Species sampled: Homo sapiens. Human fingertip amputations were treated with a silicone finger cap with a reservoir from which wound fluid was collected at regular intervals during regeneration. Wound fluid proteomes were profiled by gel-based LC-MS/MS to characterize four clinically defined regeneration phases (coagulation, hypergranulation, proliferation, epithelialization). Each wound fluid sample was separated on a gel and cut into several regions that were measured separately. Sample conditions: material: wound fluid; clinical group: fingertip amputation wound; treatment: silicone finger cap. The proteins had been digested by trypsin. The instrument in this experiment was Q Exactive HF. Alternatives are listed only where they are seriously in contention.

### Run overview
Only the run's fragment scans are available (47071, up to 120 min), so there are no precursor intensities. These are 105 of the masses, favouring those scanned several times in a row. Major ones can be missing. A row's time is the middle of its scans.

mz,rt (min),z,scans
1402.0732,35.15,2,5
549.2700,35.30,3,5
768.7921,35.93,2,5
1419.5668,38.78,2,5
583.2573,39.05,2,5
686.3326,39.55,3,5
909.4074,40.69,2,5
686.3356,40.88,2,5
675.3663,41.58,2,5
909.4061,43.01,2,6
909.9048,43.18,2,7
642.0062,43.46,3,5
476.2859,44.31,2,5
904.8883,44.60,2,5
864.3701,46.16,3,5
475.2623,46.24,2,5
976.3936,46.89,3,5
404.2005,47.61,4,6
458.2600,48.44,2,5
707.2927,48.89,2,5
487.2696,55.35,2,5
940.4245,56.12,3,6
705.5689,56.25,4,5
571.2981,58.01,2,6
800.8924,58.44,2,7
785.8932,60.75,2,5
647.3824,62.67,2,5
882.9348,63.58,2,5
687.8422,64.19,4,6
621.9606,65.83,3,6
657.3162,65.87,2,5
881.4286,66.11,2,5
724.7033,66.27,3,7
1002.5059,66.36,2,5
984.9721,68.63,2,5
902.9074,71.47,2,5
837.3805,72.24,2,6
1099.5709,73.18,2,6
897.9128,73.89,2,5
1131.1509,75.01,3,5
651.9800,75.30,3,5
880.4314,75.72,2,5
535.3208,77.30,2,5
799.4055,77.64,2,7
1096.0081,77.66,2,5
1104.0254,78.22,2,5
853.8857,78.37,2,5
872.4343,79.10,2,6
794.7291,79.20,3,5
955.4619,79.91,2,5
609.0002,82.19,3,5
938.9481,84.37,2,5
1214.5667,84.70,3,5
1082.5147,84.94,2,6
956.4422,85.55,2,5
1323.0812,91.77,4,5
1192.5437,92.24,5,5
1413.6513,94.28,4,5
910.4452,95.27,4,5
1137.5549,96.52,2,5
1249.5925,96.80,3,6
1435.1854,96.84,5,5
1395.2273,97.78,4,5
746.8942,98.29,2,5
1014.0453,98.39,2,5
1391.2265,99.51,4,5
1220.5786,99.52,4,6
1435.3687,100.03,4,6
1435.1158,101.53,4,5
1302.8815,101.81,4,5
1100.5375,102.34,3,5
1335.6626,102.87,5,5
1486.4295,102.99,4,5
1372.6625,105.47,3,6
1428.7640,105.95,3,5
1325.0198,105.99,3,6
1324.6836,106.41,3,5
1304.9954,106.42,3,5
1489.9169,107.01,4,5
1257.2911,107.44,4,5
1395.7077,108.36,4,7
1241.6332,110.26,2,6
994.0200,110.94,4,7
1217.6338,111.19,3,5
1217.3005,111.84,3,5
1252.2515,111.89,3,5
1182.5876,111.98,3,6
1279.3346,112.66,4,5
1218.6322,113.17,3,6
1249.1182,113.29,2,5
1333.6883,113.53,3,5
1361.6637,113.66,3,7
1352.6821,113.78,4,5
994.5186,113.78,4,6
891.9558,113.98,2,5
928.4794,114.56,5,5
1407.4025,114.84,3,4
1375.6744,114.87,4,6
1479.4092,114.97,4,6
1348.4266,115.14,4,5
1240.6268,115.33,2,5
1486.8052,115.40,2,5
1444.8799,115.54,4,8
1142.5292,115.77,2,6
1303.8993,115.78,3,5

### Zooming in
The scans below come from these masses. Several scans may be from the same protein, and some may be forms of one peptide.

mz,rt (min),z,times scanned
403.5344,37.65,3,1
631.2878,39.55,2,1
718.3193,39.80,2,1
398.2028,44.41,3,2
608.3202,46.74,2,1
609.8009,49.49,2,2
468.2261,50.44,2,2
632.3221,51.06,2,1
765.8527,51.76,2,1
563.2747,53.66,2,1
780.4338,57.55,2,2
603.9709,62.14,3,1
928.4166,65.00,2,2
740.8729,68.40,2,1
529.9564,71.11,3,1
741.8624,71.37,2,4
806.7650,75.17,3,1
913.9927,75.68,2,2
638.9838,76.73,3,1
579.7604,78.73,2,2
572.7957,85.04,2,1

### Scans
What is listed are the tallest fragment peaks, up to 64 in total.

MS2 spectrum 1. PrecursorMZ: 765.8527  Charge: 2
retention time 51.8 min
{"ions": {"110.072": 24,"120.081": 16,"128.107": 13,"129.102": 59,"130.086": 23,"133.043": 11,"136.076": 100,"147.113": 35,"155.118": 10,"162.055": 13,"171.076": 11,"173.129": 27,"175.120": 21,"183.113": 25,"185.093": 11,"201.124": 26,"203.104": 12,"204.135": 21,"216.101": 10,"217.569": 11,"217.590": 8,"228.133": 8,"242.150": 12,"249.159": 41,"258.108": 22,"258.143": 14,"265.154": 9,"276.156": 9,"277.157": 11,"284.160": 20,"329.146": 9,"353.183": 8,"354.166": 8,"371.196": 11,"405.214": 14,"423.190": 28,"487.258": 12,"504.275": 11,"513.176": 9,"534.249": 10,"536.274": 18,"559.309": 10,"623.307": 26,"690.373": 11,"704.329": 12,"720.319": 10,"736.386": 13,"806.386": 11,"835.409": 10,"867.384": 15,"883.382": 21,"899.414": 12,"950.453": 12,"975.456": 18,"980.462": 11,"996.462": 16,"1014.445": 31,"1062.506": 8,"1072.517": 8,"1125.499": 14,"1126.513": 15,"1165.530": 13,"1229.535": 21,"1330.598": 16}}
Candidate: VTTSQDM(+31.99)LSIM(+15.99)EK
P(correct): 90%
Source protein: Plasma protease C1 inhibitor (SERPING1, P05155)
Fragment matches:
129.10	y1-H2O+
130.09	y1-NH3+
147.11	y1+
173.13	a2+
183.11	b2-H2O+
201.12	b2+
258.14	y2-H2O+
276.16	y2+
284.16	b3-H2O+
371.20	b4-H2O+
423.19	y3+
536.27	y4+
559.31	y5-CH4SO+
623.31	y5+
736.39	y6+
899.41	y7+
950.45	y8-CH4SO+
1014.45	y8+
1125.50	y9-NH3+
1229.54	y10+
1330.60	y11+

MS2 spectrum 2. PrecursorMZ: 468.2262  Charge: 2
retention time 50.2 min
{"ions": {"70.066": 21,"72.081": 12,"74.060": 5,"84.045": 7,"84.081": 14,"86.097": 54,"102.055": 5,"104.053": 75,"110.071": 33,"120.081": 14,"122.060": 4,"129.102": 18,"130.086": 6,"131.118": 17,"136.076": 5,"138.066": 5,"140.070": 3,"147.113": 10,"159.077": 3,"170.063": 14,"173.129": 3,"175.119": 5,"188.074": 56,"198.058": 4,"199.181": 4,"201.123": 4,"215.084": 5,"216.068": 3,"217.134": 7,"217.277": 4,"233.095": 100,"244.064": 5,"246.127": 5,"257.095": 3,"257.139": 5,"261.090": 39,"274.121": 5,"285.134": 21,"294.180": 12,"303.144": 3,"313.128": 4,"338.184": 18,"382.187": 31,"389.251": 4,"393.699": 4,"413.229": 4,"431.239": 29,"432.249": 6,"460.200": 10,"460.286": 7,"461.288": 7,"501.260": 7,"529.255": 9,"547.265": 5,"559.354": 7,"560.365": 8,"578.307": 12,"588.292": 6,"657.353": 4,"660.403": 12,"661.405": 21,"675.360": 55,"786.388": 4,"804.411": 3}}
Candidate: MEPFHFK
P(correct): 99%
Source protein: Plasma protease C1 inhibitor (SERPING1, P05155)
Fragment matches:
70.07	imm. P
84.05	imm. E-H2O
84.08	imm. K-NH3
102.06	imm. E
104.05	imm. M
110.07	imm. H
120.08	imm. F
129.10	y1-H2O+
130.09	y1-NH3+
147.11	y1+
233.10	a2+
257.14	internal FH-CO
261.09	b2+
285.13	internal FH
294.18	y2+
338.18	y5++
382.19	internal PFH
393.70	y6-H2O++
413.23	y3-H2O+
431.24	y3+
529.26	internal PFHF
578.31	y4+
675.36	y5+
786.39	y6-H2O+
Apparently also in the isolation window: LC(+57.02)TVATLR, 2+, precursor 467.26. Ions: y1+ 175.12, b2+ 274.12, y3+ 389.25, y4+ 460.29, y5+ 559.35, y6+ 660.40

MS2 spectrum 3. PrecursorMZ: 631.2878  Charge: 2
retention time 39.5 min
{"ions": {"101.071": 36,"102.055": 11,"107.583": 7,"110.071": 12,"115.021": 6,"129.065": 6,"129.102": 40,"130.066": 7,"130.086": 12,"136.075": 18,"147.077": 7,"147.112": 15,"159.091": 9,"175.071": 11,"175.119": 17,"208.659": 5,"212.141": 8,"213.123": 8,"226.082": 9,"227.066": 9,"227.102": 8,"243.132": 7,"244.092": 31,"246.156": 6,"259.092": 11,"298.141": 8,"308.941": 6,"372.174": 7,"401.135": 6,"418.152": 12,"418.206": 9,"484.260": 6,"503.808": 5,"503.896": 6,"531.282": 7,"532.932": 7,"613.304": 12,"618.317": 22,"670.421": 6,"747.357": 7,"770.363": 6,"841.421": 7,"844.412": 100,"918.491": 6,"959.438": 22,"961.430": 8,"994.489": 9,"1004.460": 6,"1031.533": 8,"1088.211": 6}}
Candidate: SSQDPESLQDR
P(correct): 99%
Source protein: Plasma protease C1 inhibitor (SERPING1, P05155)
Fragment matches:
101.07	imm. Q
102.06	imm. E
147.08	a2+
175.07	b2+
175.12	y1+
401.14	b4-NH3+
418.15	b4+
418.21	y3+
531.28	y4+
618.32	y5+
747.36	y6+
844.41	y7+
959.44	y8+

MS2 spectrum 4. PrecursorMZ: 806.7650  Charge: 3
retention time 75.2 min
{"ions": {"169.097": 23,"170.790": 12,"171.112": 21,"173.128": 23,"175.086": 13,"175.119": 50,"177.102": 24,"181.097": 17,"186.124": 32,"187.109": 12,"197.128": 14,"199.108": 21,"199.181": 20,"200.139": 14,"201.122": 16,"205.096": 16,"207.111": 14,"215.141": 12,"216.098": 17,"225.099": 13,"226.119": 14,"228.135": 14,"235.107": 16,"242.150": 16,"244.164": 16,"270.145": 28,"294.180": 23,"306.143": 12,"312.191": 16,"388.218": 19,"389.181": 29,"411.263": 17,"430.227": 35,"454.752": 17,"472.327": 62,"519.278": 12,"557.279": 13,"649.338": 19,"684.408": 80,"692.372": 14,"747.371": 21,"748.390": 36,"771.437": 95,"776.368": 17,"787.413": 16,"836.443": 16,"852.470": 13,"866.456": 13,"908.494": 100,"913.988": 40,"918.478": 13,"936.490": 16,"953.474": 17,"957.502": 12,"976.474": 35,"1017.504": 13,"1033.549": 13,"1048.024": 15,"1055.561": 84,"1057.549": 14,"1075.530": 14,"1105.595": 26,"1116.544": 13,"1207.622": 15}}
Candidate: GFTTK(+57.02)GVTSVSQIFHSPDLAIR
P(correct): 75%
Source protein: Plasma protease C1 inhibitor (SERPING1, P05155), if the peptide is right
Fragment matches:
169.10	internal SV-H2O
173.13	internal VT-CO
175.12	y1+
177.10	a2+
187.11	internal SV
201.12	internal VT
205.10	b2+
216.10	internal SQ
225.10	internal HS
242.15	internal QI
294.18	y5++
306.14	b3+
388.22	internal TTK(+57.02)
389.18	b4-H2O+
454.75	y8++
472.33	y4+
519.28	y9-H2O++
649.34	b6+
684.41	y6+
692.37	y12++
747.37	b14-NH3++
748.39	b7+
771.44	y7+
908.49	y8+
913.99	y17++
918.48	b9-H2O+
936.49	b9+
1055.56	y9+
1057.55	b20-NH3++

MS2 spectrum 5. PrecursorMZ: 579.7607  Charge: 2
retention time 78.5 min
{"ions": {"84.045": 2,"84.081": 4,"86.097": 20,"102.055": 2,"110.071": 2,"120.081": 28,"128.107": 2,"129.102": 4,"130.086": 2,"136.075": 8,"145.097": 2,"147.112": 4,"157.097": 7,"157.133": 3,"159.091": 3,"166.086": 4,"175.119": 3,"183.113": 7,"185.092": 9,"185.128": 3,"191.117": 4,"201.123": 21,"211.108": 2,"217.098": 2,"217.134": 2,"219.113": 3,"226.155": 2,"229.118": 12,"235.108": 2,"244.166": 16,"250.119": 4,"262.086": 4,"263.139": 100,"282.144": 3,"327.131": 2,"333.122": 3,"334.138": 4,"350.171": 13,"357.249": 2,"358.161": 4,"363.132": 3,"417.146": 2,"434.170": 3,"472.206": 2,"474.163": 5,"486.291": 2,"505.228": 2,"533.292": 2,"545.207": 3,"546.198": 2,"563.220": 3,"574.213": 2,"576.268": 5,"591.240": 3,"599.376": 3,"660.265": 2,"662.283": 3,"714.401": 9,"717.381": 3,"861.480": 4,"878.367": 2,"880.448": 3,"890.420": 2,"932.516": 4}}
Candidate: VETNM(+15.99)AFSPF
P(correct): 99%
Source protein: Plasma protease C1 inhibitor (SERPING1, P05155)
Fragment matches:
84.05	imm. E-H2O
102.06	imm. E
120.08	imm. F
157.10	internal SP-CO
166.09	y1+
185.09	internal SP
191.12	internal AF-CO
201.12	a2+
211.11	b2-H2O+
217.10	internal FS-H2O
219.11	internal AF
229.12	b2+
235.11	internal FS
262.09	internal NM(+15.99)
263.14	y2+
333.12	internal NM(+15.99)A
350.17	y3+
363.13	internal TNM(+15.99)
434.17	internal TNM(+15.99)A
574.21	b5-NH3+
591.24	b5+
662.28	b6+
878.37	b8-H2O+

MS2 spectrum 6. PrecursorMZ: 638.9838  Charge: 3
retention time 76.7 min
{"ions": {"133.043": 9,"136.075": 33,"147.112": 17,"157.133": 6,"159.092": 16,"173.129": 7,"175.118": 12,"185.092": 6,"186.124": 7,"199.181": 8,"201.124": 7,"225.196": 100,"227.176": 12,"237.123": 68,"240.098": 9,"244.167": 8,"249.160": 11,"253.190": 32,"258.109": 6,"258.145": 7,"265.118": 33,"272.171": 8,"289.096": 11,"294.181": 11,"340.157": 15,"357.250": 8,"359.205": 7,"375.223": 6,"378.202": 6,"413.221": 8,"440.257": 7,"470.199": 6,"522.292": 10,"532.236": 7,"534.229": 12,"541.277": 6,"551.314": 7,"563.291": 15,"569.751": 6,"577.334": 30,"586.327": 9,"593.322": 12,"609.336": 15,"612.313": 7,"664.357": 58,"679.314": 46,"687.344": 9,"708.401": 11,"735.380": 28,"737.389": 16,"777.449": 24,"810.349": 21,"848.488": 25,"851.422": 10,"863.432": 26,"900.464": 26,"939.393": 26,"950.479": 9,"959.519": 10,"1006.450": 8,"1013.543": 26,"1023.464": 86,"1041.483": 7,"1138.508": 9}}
Candidate: (+27.99)-HRLEDMEQALSPSVFK
P(correct): 65%
Source protein: Plasma protease C1 inhibitor (SERPING1, P05155), if the peptide is right
Fragment matches:
147.11	y1+
294.18	y2+
340.16	b5++
470.20	b7++
534.23	b8++
569.75	b9++
577.33	y5+
664.36	y6+
679.31	b5+
777.45	y7+
810.35	b6+
848.49	y8+
939.39	b7+
959.52	y9-NH3+
1138.51	b9+

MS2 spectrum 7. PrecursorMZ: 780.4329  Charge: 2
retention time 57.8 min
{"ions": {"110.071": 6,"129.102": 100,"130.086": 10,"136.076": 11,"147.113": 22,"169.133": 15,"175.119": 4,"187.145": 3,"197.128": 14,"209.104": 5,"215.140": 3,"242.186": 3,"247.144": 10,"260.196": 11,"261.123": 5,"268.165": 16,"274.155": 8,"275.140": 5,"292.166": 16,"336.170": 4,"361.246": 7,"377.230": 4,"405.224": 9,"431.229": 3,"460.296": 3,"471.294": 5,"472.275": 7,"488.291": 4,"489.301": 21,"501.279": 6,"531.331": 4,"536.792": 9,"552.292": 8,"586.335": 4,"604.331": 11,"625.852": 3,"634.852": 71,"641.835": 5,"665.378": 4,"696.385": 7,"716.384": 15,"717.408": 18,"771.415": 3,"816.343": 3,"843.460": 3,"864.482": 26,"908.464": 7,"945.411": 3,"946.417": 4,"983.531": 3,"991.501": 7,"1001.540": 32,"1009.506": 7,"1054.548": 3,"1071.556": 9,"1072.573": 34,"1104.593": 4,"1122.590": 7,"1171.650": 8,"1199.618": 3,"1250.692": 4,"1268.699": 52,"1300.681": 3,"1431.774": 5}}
Candidate: KYPVAHFIDQTLK
P(correct): 99%
Source protein: Plasma protease C1 inhibitor (SERPING1, P05155)
Fragment matches:
110.07	imm. H
129.10	y1-H2O+
130.09	y1-NH3+
136.08	imm. Y
147.11	y1+
169.13	internal PV-CO
187.15	internal TL-CO
197.13	internal PV
209.10	internal AH
215.14	internal TL
242.19	y2-H2O+
260.20	y2+
261.12	internal YP
268.17	internal PVA
274.16	b2-H2O+
275.14	b2-NH3+
292.17	b2+
361.25	y3+
405.22	internal PVAH
431.23	internal YPVA
471.29	y4-H2O+
472.28	y4-NH3+
488.29	b4+
489.30	y4+
501.28	y8++
536.79	y9++
552.29	internal PVAHF
586.34	y10++
604.33	y5+
625.85	y11-H2O++
634.85	y11++
641.84	b11-H2O++
665.38	internal PVAHFI
696.39	b6+
716.38	y12++
717.41	y6+
771.42	precursor-H2O++
843.46	b7+
864.48	y7+
983.53	y8-H2O+
1001.54	y8+
1054.55	b9-NH3+
1071.56	b9+
1072.57	y9+
1171.65	y10+
1199.62	b10+
1250.69	y11-H2O+
1268.70	y11+
1300.68	b11+
1431.77	y12+

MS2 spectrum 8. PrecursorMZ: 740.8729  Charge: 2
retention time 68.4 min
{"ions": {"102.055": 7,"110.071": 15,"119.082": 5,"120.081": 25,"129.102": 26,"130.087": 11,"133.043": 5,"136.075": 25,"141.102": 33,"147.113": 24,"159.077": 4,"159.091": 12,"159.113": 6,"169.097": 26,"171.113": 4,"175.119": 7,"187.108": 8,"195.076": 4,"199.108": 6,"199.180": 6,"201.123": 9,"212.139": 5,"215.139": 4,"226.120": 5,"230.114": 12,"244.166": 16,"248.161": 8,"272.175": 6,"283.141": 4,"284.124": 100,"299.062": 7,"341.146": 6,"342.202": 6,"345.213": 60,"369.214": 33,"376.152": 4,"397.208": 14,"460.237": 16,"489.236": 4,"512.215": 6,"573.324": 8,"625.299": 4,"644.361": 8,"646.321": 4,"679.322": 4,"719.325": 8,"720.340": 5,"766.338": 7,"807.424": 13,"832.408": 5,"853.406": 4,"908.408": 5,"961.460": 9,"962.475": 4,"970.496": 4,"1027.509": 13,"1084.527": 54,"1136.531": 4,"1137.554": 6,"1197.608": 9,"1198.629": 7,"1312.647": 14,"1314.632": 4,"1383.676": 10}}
Candidate: PADITSLHQDVER
P(correct): 99%
Source protein: Putative endoplasmin-like protein (HSP90B2P, Q58FF3)
Fragment matches:
102.06	imm. E
110.07	imm. H
141.10	a2+
169.10	b2+
175.12	y1+
284.12	b3+
369.21	a4+
397.21	b4+
646.32	y5+
766.34	y6-NH3+
1084.53	y9+
1197.61	y10+
1312.65	y11+
1383.68	y12+

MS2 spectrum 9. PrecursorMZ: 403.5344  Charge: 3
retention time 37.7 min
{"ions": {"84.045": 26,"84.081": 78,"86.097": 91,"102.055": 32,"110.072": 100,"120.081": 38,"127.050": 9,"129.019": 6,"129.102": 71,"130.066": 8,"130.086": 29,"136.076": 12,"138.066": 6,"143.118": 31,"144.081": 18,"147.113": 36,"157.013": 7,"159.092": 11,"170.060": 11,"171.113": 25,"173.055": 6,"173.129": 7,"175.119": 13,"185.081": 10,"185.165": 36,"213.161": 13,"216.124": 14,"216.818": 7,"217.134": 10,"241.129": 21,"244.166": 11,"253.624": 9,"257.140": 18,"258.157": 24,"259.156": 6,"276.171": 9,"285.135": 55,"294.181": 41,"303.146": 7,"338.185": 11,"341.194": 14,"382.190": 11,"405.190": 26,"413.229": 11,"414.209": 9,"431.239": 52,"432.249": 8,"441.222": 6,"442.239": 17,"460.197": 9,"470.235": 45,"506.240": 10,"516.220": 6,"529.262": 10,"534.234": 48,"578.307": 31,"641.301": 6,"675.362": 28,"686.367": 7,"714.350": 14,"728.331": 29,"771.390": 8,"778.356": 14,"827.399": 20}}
Compared with scan 2, this peptide measures about 273.14 Da heavier. Shared peaks include scan 2's y1+, y2+, y3+, y4+, y5+ and y5++. Shifted by that mass: scan 2's b2+ to 534.23 (b4+ here).
Candidate: TRM(+15.99)EPFHFK
P(correct): 99%
Source protein: Plasma protease C1 inhibitor (SERPING1, P05155)
Fragment matches:
84.05	imm. E-H2O
84.08	imm. K-NH3
102.06	imm. E
110.07	imm. H
120.08	imm. F
129.10	y1-H2O+
130.09	y1-NH3+
147.11	y1+
216.12	y3++
241.13	b2-NH3+
258.16	b2+
276.17	y2-H2O+
294.18	y2+
338.19	y5++
341.19	b3-CH4SO+
382.19	internal PFH
405.19	b3+
413.23	y3-H2O+
414.21	y3-NH3+
431.24	y3+
470.24	b4-CH4SO+
506.24	a4+
516.22	b4-H2O+
534.23	b4+
578.31	y4+
675.36	y5+
778.36	b6+

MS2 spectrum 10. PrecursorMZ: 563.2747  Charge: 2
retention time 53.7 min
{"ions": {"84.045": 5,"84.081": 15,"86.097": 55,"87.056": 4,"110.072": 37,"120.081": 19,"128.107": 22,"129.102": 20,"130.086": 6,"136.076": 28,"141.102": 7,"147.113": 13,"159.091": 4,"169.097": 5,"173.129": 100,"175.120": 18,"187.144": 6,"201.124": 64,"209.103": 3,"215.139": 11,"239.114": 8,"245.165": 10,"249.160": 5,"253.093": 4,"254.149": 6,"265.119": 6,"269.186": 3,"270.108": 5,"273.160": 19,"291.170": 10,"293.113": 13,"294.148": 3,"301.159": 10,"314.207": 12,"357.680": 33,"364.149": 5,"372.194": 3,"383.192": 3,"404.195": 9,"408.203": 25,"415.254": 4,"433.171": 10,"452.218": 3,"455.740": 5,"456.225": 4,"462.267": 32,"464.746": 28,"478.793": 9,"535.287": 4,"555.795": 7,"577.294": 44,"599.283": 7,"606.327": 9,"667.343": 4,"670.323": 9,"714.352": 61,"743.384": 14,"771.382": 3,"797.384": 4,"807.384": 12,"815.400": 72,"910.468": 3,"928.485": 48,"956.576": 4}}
Candidate: (+42.01)-LYHAFSAM(+15.99)K
P(correct): 60%
Source protein: Plasma protease C1 inhibitor (SERPING1, P05155), if the peptide is right
Fragment matches:
84.08	imm. K-NH3
86.10	imm. L/I
110.07	imm. H
120.08	imm. F
128.11	a1+
129.10	y1-H2O+
130.09	y1-NH3+
136.08	imm. Y
147.11	y1+
291.17	a2+
294.15	y2+
301.16	b2-H2O+
372.19	y7-CH4SO++
404.20	y7++
452.22	y4+
456.23	b3+
535.29	y5-CH4SO+
599.28	y5+
606.33	y6-CH4SO+
670.32	y6+
743.38	y7-CH4SO+
807.38	y7+

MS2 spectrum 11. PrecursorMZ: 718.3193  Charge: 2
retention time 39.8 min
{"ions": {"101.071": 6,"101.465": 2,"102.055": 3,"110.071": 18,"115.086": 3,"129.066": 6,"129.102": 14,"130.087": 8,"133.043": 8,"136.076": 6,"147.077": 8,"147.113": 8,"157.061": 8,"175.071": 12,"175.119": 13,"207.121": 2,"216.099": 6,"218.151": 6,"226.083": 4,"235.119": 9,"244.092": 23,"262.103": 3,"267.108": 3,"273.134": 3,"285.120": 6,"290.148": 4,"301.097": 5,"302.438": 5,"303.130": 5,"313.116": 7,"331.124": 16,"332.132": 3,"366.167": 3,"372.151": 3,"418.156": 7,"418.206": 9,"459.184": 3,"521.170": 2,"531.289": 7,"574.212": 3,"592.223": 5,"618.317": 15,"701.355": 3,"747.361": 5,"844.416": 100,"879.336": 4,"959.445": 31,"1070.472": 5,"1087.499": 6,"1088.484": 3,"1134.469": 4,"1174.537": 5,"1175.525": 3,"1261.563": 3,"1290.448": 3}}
Relative to scan 3, the neutral mass is about 174.06 Da heavier. The peaks in common include scan 3's b2+, y1+, y3+, y4+, y5+, y6+, y7+ and y8+. Moved by the same mass: that scan's b4+ to 592.22 (b6+ here).
Candidate: SSSSQDPESLQDR
P(correct): 99%
Source protein: Plasma protease C1 inhibitor (SERPING1, P05155)
Fragment matches:
101.07	imm. Q
102.06	imm. E
147.08	a2+
157.06	b2-H2O+
175.07	b2+
175.12	y1+
216.10	internal SQ
244.09	b3-H2O+
262.10	b3+
285.12	internal SSQ-H2O
290.15	y2+
303.13	internal SSQ
331.12	b4-H2O+
418.16	internal SSQD
418.21	y3+
459.18	b5-H2O+
531.29	y4+
574.21	b6-H2O+
592.22	b6+
618.32	y5+
747.36	y6+
844.42	y7+
959.45	y8+
1070.47	y9-NH3+
1087.50	y9+
1174.54	y10+
1261.56	y11+

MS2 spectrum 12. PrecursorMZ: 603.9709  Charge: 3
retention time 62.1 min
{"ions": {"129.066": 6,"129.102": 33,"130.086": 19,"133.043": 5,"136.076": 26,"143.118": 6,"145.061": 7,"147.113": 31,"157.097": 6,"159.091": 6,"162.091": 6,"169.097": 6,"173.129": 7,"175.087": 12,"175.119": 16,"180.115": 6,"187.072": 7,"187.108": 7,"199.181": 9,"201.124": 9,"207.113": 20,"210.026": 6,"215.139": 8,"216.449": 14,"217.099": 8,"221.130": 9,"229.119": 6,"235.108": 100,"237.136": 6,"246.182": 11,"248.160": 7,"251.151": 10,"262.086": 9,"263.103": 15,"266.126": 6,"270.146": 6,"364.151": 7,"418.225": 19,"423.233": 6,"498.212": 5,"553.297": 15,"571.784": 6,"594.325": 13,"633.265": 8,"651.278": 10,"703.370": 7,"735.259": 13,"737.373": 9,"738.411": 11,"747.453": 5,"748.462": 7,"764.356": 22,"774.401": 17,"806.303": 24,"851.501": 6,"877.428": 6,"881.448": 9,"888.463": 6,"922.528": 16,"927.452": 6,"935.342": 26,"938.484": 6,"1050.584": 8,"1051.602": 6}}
Candidate: DFTC(+57.02)VHQALK(+57.02)GFTTK
P(correct): 75%
Source protein: Plasma protease C1 inhibitor (SERPING1, P05155), if the peptide is right
Fragment matches:
129.10	y1-H2O+
130.09	y1-NH3+
133.04	imm. C(cam)
147.11	y1+
235.11	a2+
248.16	y2+
263.10	b2+
364.15	b3+
498.21	internal TC(+57.02)VH
553.30	y5+
594.33	y10++
738.41	y6+
774.40	y13++
851.50	y7+
922.53	y8+
1050.58	y9+

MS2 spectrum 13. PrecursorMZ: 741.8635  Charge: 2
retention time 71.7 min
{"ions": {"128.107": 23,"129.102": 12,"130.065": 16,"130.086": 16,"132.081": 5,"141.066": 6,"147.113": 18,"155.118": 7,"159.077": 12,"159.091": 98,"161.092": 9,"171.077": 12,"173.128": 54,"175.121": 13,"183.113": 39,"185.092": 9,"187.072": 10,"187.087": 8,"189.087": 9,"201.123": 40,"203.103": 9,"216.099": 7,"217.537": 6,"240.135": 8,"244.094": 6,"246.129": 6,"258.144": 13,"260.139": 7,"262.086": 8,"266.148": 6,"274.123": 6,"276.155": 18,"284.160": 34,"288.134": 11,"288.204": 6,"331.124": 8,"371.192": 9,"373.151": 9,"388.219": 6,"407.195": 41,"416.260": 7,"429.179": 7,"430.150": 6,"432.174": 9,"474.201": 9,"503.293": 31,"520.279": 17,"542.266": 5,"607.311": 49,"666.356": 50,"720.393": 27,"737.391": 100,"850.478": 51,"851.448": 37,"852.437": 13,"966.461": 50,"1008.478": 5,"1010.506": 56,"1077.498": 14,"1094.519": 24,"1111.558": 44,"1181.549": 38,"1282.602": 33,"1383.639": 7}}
Relative to scan 1, the neutral mass is about 47.98 Da lighter. Shared peaks include that scan's b2+, y1+ and y2+. Shifted by that mass: scan 1's y8+ to 966.46, y10+ to 1181.55, y11+ to 1282.60.
Candidate: VTTSQDMLSIMEK
P(correct): 99%
Source protein: Plasma protease C1 inhibitor (SERPING1, P05155)
Fragment matches:
129.10	y1-H2O+
130.09	y1-NH3+
147.11	y1+
161.09	internal TS-CO
171.08	internal TS-H2O
173.13	a2+
183.11	b2-H2O+
185.09	internal TT-H2O
189.09	internal TS
201.12	b2+
203.10	internal TT
216.10	internal SQ
244.09	internal QD
258.14	y2-H2O+
276.16	y2+
284.16	b3-H2O+
331.12	internal SQD
371.19	b4-H2O+
407.20	y3+
432.17	internal TSQD
520.28	y4+
607.31	y5+
720.39	y6+
966.46	y8+
1077.50	y9-NH3+
1094.52	y9+
1181.55	y10+
1282.60	y11+
1383.64	y12+
Apparently also in the isolation window: GEWTC(+57.02)IAYSQLR, 2+, precursor 742.36. Ions: b2+ 187.07, y2+ 288.20, b3+ 373.15, y3+ 416.26, b4+ 474.20, y4+ 503.29, y5+ 666.36, y6+ 737.39, y7+ 850.48, y8+ 1010.51, y9+ 1111.56

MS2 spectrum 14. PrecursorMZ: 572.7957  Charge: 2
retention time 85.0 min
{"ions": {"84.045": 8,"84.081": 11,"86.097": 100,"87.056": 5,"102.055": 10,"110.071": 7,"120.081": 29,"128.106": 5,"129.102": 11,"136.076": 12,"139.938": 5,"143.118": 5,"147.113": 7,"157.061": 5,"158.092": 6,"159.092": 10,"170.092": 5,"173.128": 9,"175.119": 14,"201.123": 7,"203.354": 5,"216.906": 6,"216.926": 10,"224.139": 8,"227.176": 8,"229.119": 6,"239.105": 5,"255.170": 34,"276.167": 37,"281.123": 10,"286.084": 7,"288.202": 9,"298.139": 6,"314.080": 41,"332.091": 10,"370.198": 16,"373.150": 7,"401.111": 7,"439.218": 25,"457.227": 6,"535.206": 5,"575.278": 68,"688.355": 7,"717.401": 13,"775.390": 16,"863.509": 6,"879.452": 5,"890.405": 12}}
Candidate: (+27.99)-LLDSLPSDTR
P(correct): 90%
Source protein: Plasma protease C1 inhibitor (SERPING1, P05155)
Fragment matches:
86.10	imm. L/I
158.09	y1-NH3+
173.13	internal SL-CO
175.12	y1+
201.12	internal SL
227.18	a2+
229.12	internal LD
255.17	b2+
276.17	y2+
370.20	b3+
439.22	b4-H2O+
457.23	b4+
575.28	y5+
688.36	y6+
775.39	y7+
890.41	y8+

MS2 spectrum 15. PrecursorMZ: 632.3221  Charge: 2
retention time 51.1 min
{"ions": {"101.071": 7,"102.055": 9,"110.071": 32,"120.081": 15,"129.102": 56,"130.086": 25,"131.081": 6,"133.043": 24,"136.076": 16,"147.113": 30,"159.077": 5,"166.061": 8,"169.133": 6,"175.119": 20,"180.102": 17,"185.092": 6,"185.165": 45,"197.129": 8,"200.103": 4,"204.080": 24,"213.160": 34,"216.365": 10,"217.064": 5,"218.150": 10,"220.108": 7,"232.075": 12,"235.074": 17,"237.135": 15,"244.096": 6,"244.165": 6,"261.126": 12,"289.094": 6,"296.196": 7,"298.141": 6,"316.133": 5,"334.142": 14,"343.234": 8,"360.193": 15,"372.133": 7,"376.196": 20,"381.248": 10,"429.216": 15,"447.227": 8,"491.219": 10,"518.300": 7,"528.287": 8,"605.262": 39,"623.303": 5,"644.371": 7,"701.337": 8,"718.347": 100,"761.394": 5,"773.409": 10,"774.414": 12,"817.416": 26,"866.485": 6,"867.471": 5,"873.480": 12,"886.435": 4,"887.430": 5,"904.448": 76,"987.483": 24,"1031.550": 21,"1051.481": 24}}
Candidate: VLM(+15.99)SVLNDNSR
P(correct): 99%
Source protein: Complement C2 (C2, P06681)
Fragment matches:
175.12	y1+
185.17	a2+
213.16	b2+
217.06	internal M(+15.99)S-H2O
235.07	internal M(+15.99)S
261.13	internal LM(+15.99)
296.20	b3-CH4SO+
316.13	internal M(+15.99)SV-H2O
334.14	internal M(+15.99)SV
360.19	b3+
376.20	y3+
429.22	b4-H2O+
447.23	b4+
491.22	y4+
528.29	b5-H2O+
605.26	y5+
718.35	y6+
817.42	y7+
886.44	y8-H2O+
904.45	y8+
987.48	y9-CH4SO+
1051.48	y9+

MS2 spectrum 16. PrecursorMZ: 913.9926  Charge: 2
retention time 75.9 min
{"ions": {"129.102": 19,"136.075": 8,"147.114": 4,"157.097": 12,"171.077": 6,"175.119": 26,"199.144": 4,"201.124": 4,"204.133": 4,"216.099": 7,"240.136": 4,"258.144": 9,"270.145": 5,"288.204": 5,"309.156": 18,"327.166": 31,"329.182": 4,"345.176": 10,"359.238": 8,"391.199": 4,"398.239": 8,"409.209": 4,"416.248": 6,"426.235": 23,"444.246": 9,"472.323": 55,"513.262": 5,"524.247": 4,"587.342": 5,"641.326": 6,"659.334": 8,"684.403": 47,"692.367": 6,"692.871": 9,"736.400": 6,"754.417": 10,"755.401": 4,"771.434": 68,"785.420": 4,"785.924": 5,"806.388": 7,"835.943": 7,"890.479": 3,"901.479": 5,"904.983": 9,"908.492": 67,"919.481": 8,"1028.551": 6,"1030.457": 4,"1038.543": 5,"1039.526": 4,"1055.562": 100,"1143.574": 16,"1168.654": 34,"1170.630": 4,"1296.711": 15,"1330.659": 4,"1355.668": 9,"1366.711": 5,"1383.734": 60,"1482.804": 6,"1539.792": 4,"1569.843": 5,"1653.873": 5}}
Candidate: GVTSVSQIFHSPDLAIR
P(correct): 99%
Source protein: Plasma protease C1 inhibitor (SERPING1, P05155)
Fragment matches:
129.10	a2+
157.10	b2+
175.12	y1+
201.12	internal VT
216.10	internal SQ
240.14	b3-H2O+
258.14	b3+
288.20	y2+
327.17	b4-H2O+
329.18	internal SQI
345.18	b4+
359.24	y3+
416.25	a5+
426.24	b5-H2O+
444.25	b5+
472.32	y4+
513.26	b6-H2O+
587.34	y5+
641.33	b7-H2O+
659.33	b7+
684.40	y6+
692.37	y12++
692.87	y12++ iso1
754.42	b8-H2O+
755.40	b8-NH3+
771.43	y7+
785.42	y14++
785.92	y14++ iso1
835.94	y15++
890.48	y8-H2O+
901.48	b9-H2O+
904.98	precursor-H2O++
908.49	y8+
919.48	b9+
1038.54	b10-H2O+
1039.53	b10-NH3+
1055.56	y9+
1143.57	b11+
1168.65	y10+
1296.71	y11+
1355.67	b13+
1366.71	y12-NH3+
1383.73	y12+
1482.80	y13+
1539.79	b15+
1569.84	y14+
1653.87	y15-NH3+

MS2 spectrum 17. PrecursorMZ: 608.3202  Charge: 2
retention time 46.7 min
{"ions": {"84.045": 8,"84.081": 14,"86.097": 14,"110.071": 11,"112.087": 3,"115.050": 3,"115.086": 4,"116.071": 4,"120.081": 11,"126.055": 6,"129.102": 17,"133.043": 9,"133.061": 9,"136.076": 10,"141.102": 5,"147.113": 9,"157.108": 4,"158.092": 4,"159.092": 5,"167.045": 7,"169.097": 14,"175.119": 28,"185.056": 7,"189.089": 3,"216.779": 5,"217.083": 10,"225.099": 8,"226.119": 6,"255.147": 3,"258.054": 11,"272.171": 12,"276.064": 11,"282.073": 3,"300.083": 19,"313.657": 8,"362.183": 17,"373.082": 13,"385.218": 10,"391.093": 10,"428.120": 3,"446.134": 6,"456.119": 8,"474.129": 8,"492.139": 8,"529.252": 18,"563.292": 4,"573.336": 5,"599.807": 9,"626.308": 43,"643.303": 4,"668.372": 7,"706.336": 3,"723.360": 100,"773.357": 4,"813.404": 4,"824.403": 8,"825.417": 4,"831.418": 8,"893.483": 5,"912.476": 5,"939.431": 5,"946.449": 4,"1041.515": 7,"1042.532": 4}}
Candidate: RLDGIEEVER
P(correct): 99%
Source protein: Filamin-A-interacting protein 1 (FILIP1, Q7Z7B0)
Fragment matches:
84.05	imm. E-H2O
86.10	imm. L/I
112.09	imm. R-NH3
157.11	y1-H2O+
158.09	y1-NH3+
175.12	y1+
385.22	b3+
599.81	precursor-NH3++
643.30	y5-H2O+
813.40	b7+
831.42	y7+
912.48	b8+
946.45	y8+
1041.52	b9+

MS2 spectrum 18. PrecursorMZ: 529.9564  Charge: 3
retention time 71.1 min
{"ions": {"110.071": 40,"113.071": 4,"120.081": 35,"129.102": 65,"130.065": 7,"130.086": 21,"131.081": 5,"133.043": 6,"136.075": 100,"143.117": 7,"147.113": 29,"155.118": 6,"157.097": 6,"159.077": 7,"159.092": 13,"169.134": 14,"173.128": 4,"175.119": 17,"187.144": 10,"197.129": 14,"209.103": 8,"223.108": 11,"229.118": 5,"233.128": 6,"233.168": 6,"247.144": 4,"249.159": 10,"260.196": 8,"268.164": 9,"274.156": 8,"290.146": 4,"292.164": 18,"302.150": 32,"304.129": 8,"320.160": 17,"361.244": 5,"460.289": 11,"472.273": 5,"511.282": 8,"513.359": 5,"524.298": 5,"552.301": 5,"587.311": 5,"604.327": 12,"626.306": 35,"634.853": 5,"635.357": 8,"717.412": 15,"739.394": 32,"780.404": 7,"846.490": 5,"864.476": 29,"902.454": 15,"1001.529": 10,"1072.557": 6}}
Relative to scan 7, the neutral mass is about 28.00 Da heavier. Shared peaks include that scan's y1+, y2+, y3+, y5+, y6+, y7+, y8+ and y11++. Shifted by that mass: scan 7's b2+ to 320.16.
Candidate: (+27.99)-KYPVAHFIDQTLK
P(correct): 75%
Other candidates: K(+27.99)YPVAHFIDQTLK 15%
These differ only in where the modification sits.
Source protein: Plasma protease C1 inhibitor (SERPING1, P05155)
Fragment matches under the best match:
110.07	imm. H
120.08	imm. F
129.10	a1+
130.09	y1-NH3+
136.08	imm. Y
147.11	y1+
157.10	b1+
169.13	internal PV-CO
197.13	internal PV
209.10	internal AH
229.12	internal ID
260.20	y2+
268.16	internal PVA
292.16	a2+
302.15	b2-H2O+
320.16	b2+
361.24	y3+
472.27	y4-NH3+
587.31	b5+
604.33	y5+
634.85	y11++
635.36	y11++ iso1
717.41	y6+
864.48	y7+
1001.53	y8+

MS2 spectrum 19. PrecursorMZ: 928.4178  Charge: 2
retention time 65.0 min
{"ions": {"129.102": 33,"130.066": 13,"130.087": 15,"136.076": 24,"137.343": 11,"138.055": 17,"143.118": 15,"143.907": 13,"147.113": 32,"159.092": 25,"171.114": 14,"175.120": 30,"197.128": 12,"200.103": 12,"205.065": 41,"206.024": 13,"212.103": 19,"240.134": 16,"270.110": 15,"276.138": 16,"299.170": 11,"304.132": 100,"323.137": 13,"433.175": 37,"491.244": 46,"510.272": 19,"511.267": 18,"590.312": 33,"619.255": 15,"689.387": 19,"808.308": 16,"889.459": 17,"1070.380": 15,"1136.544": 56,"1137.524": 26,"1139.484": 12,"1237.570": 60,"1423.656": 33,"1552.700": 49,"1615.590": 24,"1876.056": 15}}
Candidate: M(+15.99)GVEWTSC(+57.02)AEVVSQEK
P(correct): 99%
Source protein: Complement C2 (C2, P06681)
Fragment matches:
129.10	y1-H2O+
130.09	y1-NH3+
147.11	y1+
159.09	imm. W
205.07	b2+
240.13	b3-CH4SO+
276.14	a3+
304.13	b3+
433.18	b4+
491.24	y4+
590.31	y5+
619.26	b5+
689.39	y6+
889.46	y8+
1136.54	y10+
1237.57	y11+
1423.66	y12+
1552.70	y13+

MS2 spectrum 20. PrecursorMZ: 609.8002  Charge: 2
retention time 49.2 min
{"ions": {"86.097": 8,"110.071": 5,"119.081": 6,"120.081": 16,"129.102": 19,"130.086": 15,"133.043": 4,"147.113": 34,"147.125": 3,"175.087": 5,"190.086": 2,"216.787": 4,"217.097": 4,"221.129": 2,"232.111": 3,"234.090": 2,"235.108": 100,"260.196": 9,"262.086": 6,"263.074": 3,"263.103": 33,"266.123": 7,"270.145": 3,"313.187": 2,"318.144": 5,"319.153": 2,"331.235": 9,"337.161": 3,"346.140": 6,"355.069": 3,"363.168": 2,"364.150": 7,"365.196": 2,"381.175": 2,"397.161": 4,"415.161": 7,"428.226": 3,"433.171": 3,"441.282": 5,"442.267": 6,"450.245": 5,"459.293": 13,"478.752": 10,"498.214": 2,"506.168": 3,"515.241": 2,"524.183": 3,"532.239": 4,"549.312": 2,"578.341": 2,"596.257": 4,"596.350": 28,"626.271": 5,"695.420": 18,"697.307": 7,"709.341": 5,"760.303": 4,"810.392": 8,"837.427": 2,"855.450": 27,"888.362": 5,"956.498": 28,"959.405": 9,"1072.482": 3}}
Candidate: DFTC(+57.02)VHQALK
P(correct): 99%
Source protein: Plasma protease C1 inhibitor (SERPING1, P05155)
Fragment matches:
86.10	imm. L/I
110.07	imm. H
120.08	imm. F
129.10	y1-H2O+
130.09	y1-NH3+
133.04	imm. C(cam)
147.11	y1+
234.09	internal TC(+57.02)-CO
235.11	a2+
260.20	y2+
262.09	internal TC(+57.02)
263.10	b2+
266.12	internal HQ
313.19	internal QAL
331.24	y3+
337.16	internal HQA
346.14	b3-H2O+
364.15	b3+
365.20	internal VHQ
397.16	internal C(+57.02)VH
428.23	y7++
441.28	y4-H2O+
442.27	y4-NH3+
450.25	internal HQAL
459.29	y4+
478.75	y8++
498.21	internal TC(+57.02)VH
506.17	b4-H2O+
524.18	b4+
596.35	y5+
695.42	y6+
760.30	b6+
855.45	y7+
888.36	b7+
956.50	y8+
959.41	b8+
1072.48	b9+

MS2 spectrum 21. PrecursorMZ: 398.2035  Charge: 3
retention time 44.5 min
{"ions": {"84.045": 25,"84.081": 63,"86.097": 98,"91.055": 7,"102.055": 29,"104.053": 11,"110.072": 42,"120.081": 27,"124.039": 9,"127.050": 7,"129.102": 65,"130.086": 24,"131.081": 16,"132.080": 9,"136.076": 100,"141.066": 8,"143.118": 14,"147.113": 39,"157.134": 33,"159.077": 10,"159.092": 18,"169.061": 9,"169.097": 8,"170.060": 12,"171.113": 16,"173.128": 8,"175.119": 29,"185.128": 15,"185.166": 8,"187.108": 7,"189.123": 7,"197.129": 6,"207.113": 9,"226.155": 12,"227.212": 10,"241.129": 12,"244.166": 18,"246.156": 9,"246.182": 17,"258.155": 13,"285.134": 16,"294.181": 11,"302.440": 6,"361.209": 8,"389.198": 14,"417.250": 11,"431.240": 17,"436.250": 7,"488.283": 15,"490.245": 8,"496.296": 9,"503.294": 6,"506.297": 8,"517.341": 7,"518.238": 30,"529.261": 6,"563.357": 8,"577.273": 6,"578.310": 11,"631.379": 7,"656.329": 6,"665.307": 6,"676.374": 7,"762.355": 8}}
Against scan 9, the neutral mass is about 15.99 Da lighter. The peaks in common include scan 9's b2+, y1+, y2+, y3+ and y4+. Moved by the same mass: scan 9's b3+ to 389.20, b4+ to 518.24, b6+ to 762.36.
Candidate: TRMEPFHFK
P(correct): 99%
Source protein: Plasma protease C1 inhibitor (SERPING1, P05155)
Fragment matches:
84.05	imm. E-H2O
84.08	imm. K-NH3
102.06	imm. E
104.05	imm. M
110.07	imm. H
120.08	imm. F
129.10	y1-H2O+
130.09	y1-NH3+
147.11	y1+
241.13	b2-NH3+
258.16	b2+
294.18	y2+
389.20	b3+
431.24	y3+
490.25	a4+
518.24	b4+
578.31	y4+
762.36	b6+

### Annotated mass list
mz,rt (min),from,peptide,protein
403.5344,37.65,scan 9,TRM(+15.99)EPFHFK,SERPING1
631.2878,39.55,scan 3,SSQDPESLQDR,SERPING1
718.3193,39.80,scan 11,SSSSQDPESLQDR,SERPING1
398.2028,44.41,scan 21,TRMEPFHFK,SERPING1
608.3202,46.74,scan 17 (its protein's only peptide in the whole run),RLDGIEEVER,FILIP1 (rests on one peptide)
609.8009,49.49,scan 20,DFTC(+57.02)VHQALK,SERPING1
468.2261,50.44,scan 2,MEPFHFK,SERPING1
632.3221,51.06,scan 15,VLM(+15.99)SVLNDNSR,C2
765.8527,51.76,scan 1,VTTSQDM(+31.99)LSIM(+15.99)EK,SERPING1
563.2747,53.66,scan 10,(+42.01)-LYHAFSAM(+15.99)K (uncertain),"SERPING1, if the peptide is right"
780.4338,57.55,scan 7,KYPVAHFIDQTLK,SERPING1
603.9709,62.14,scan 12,DFTC(+57.02)VHQALK(+57.02)GFTTK (uncertain),"SERPING1, if the peptide is right"
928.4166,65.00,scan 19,M(+15.99)GVEWTSC(+57.02)AEVVSQEK,C2
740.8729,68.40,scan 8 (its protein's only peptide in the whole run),PADITSLHQDVER,HSP90B2P (rests on one peptide)
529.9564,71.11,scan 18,(+27.99)-KYPVAHFIDQTLK (site uncertain),SERPING1
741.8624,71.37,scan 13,VTTSQDMLSIMEK,SERPING1
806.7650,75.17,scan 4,GFTTK(+57.02)GVTSVSQIFHSPDLAIR (uncertain),"SERPING1, if the peptide is right"
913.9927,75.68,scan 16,GVTSVSQIFHSPDLAIR,SERPING1
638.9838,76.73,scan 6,(+27.99)-HRLEDMEQALSPSVFK (uncertain),"SERPING1, if the peptide is right"
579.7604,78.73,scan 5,VETNM(+15.99)AFSPF,SERPING1
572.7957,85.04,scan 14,(+27.99)-LLDSLPSDTR,SERPING1

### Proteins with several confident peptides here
- Scans 1, 2, 3, 5, 7, 9, 11, 13, 14, 16, 18, 20 and 21: 10 peptides of Plasma protease C1 inhibitor (SERPING1, P05155). These scans cover residues 28-40, 163-172, 202-211, 217-233, 277-286, 308-316, 329-341 and 403-415 of its 500 residues. Scans 4, 6, 10 and 12 may belong here too.
- Scans 15 and 19: 2 peptides of Complement C2 (C2, P06681). These scans cover residues 304-314 and 631-646 of its 752 residues.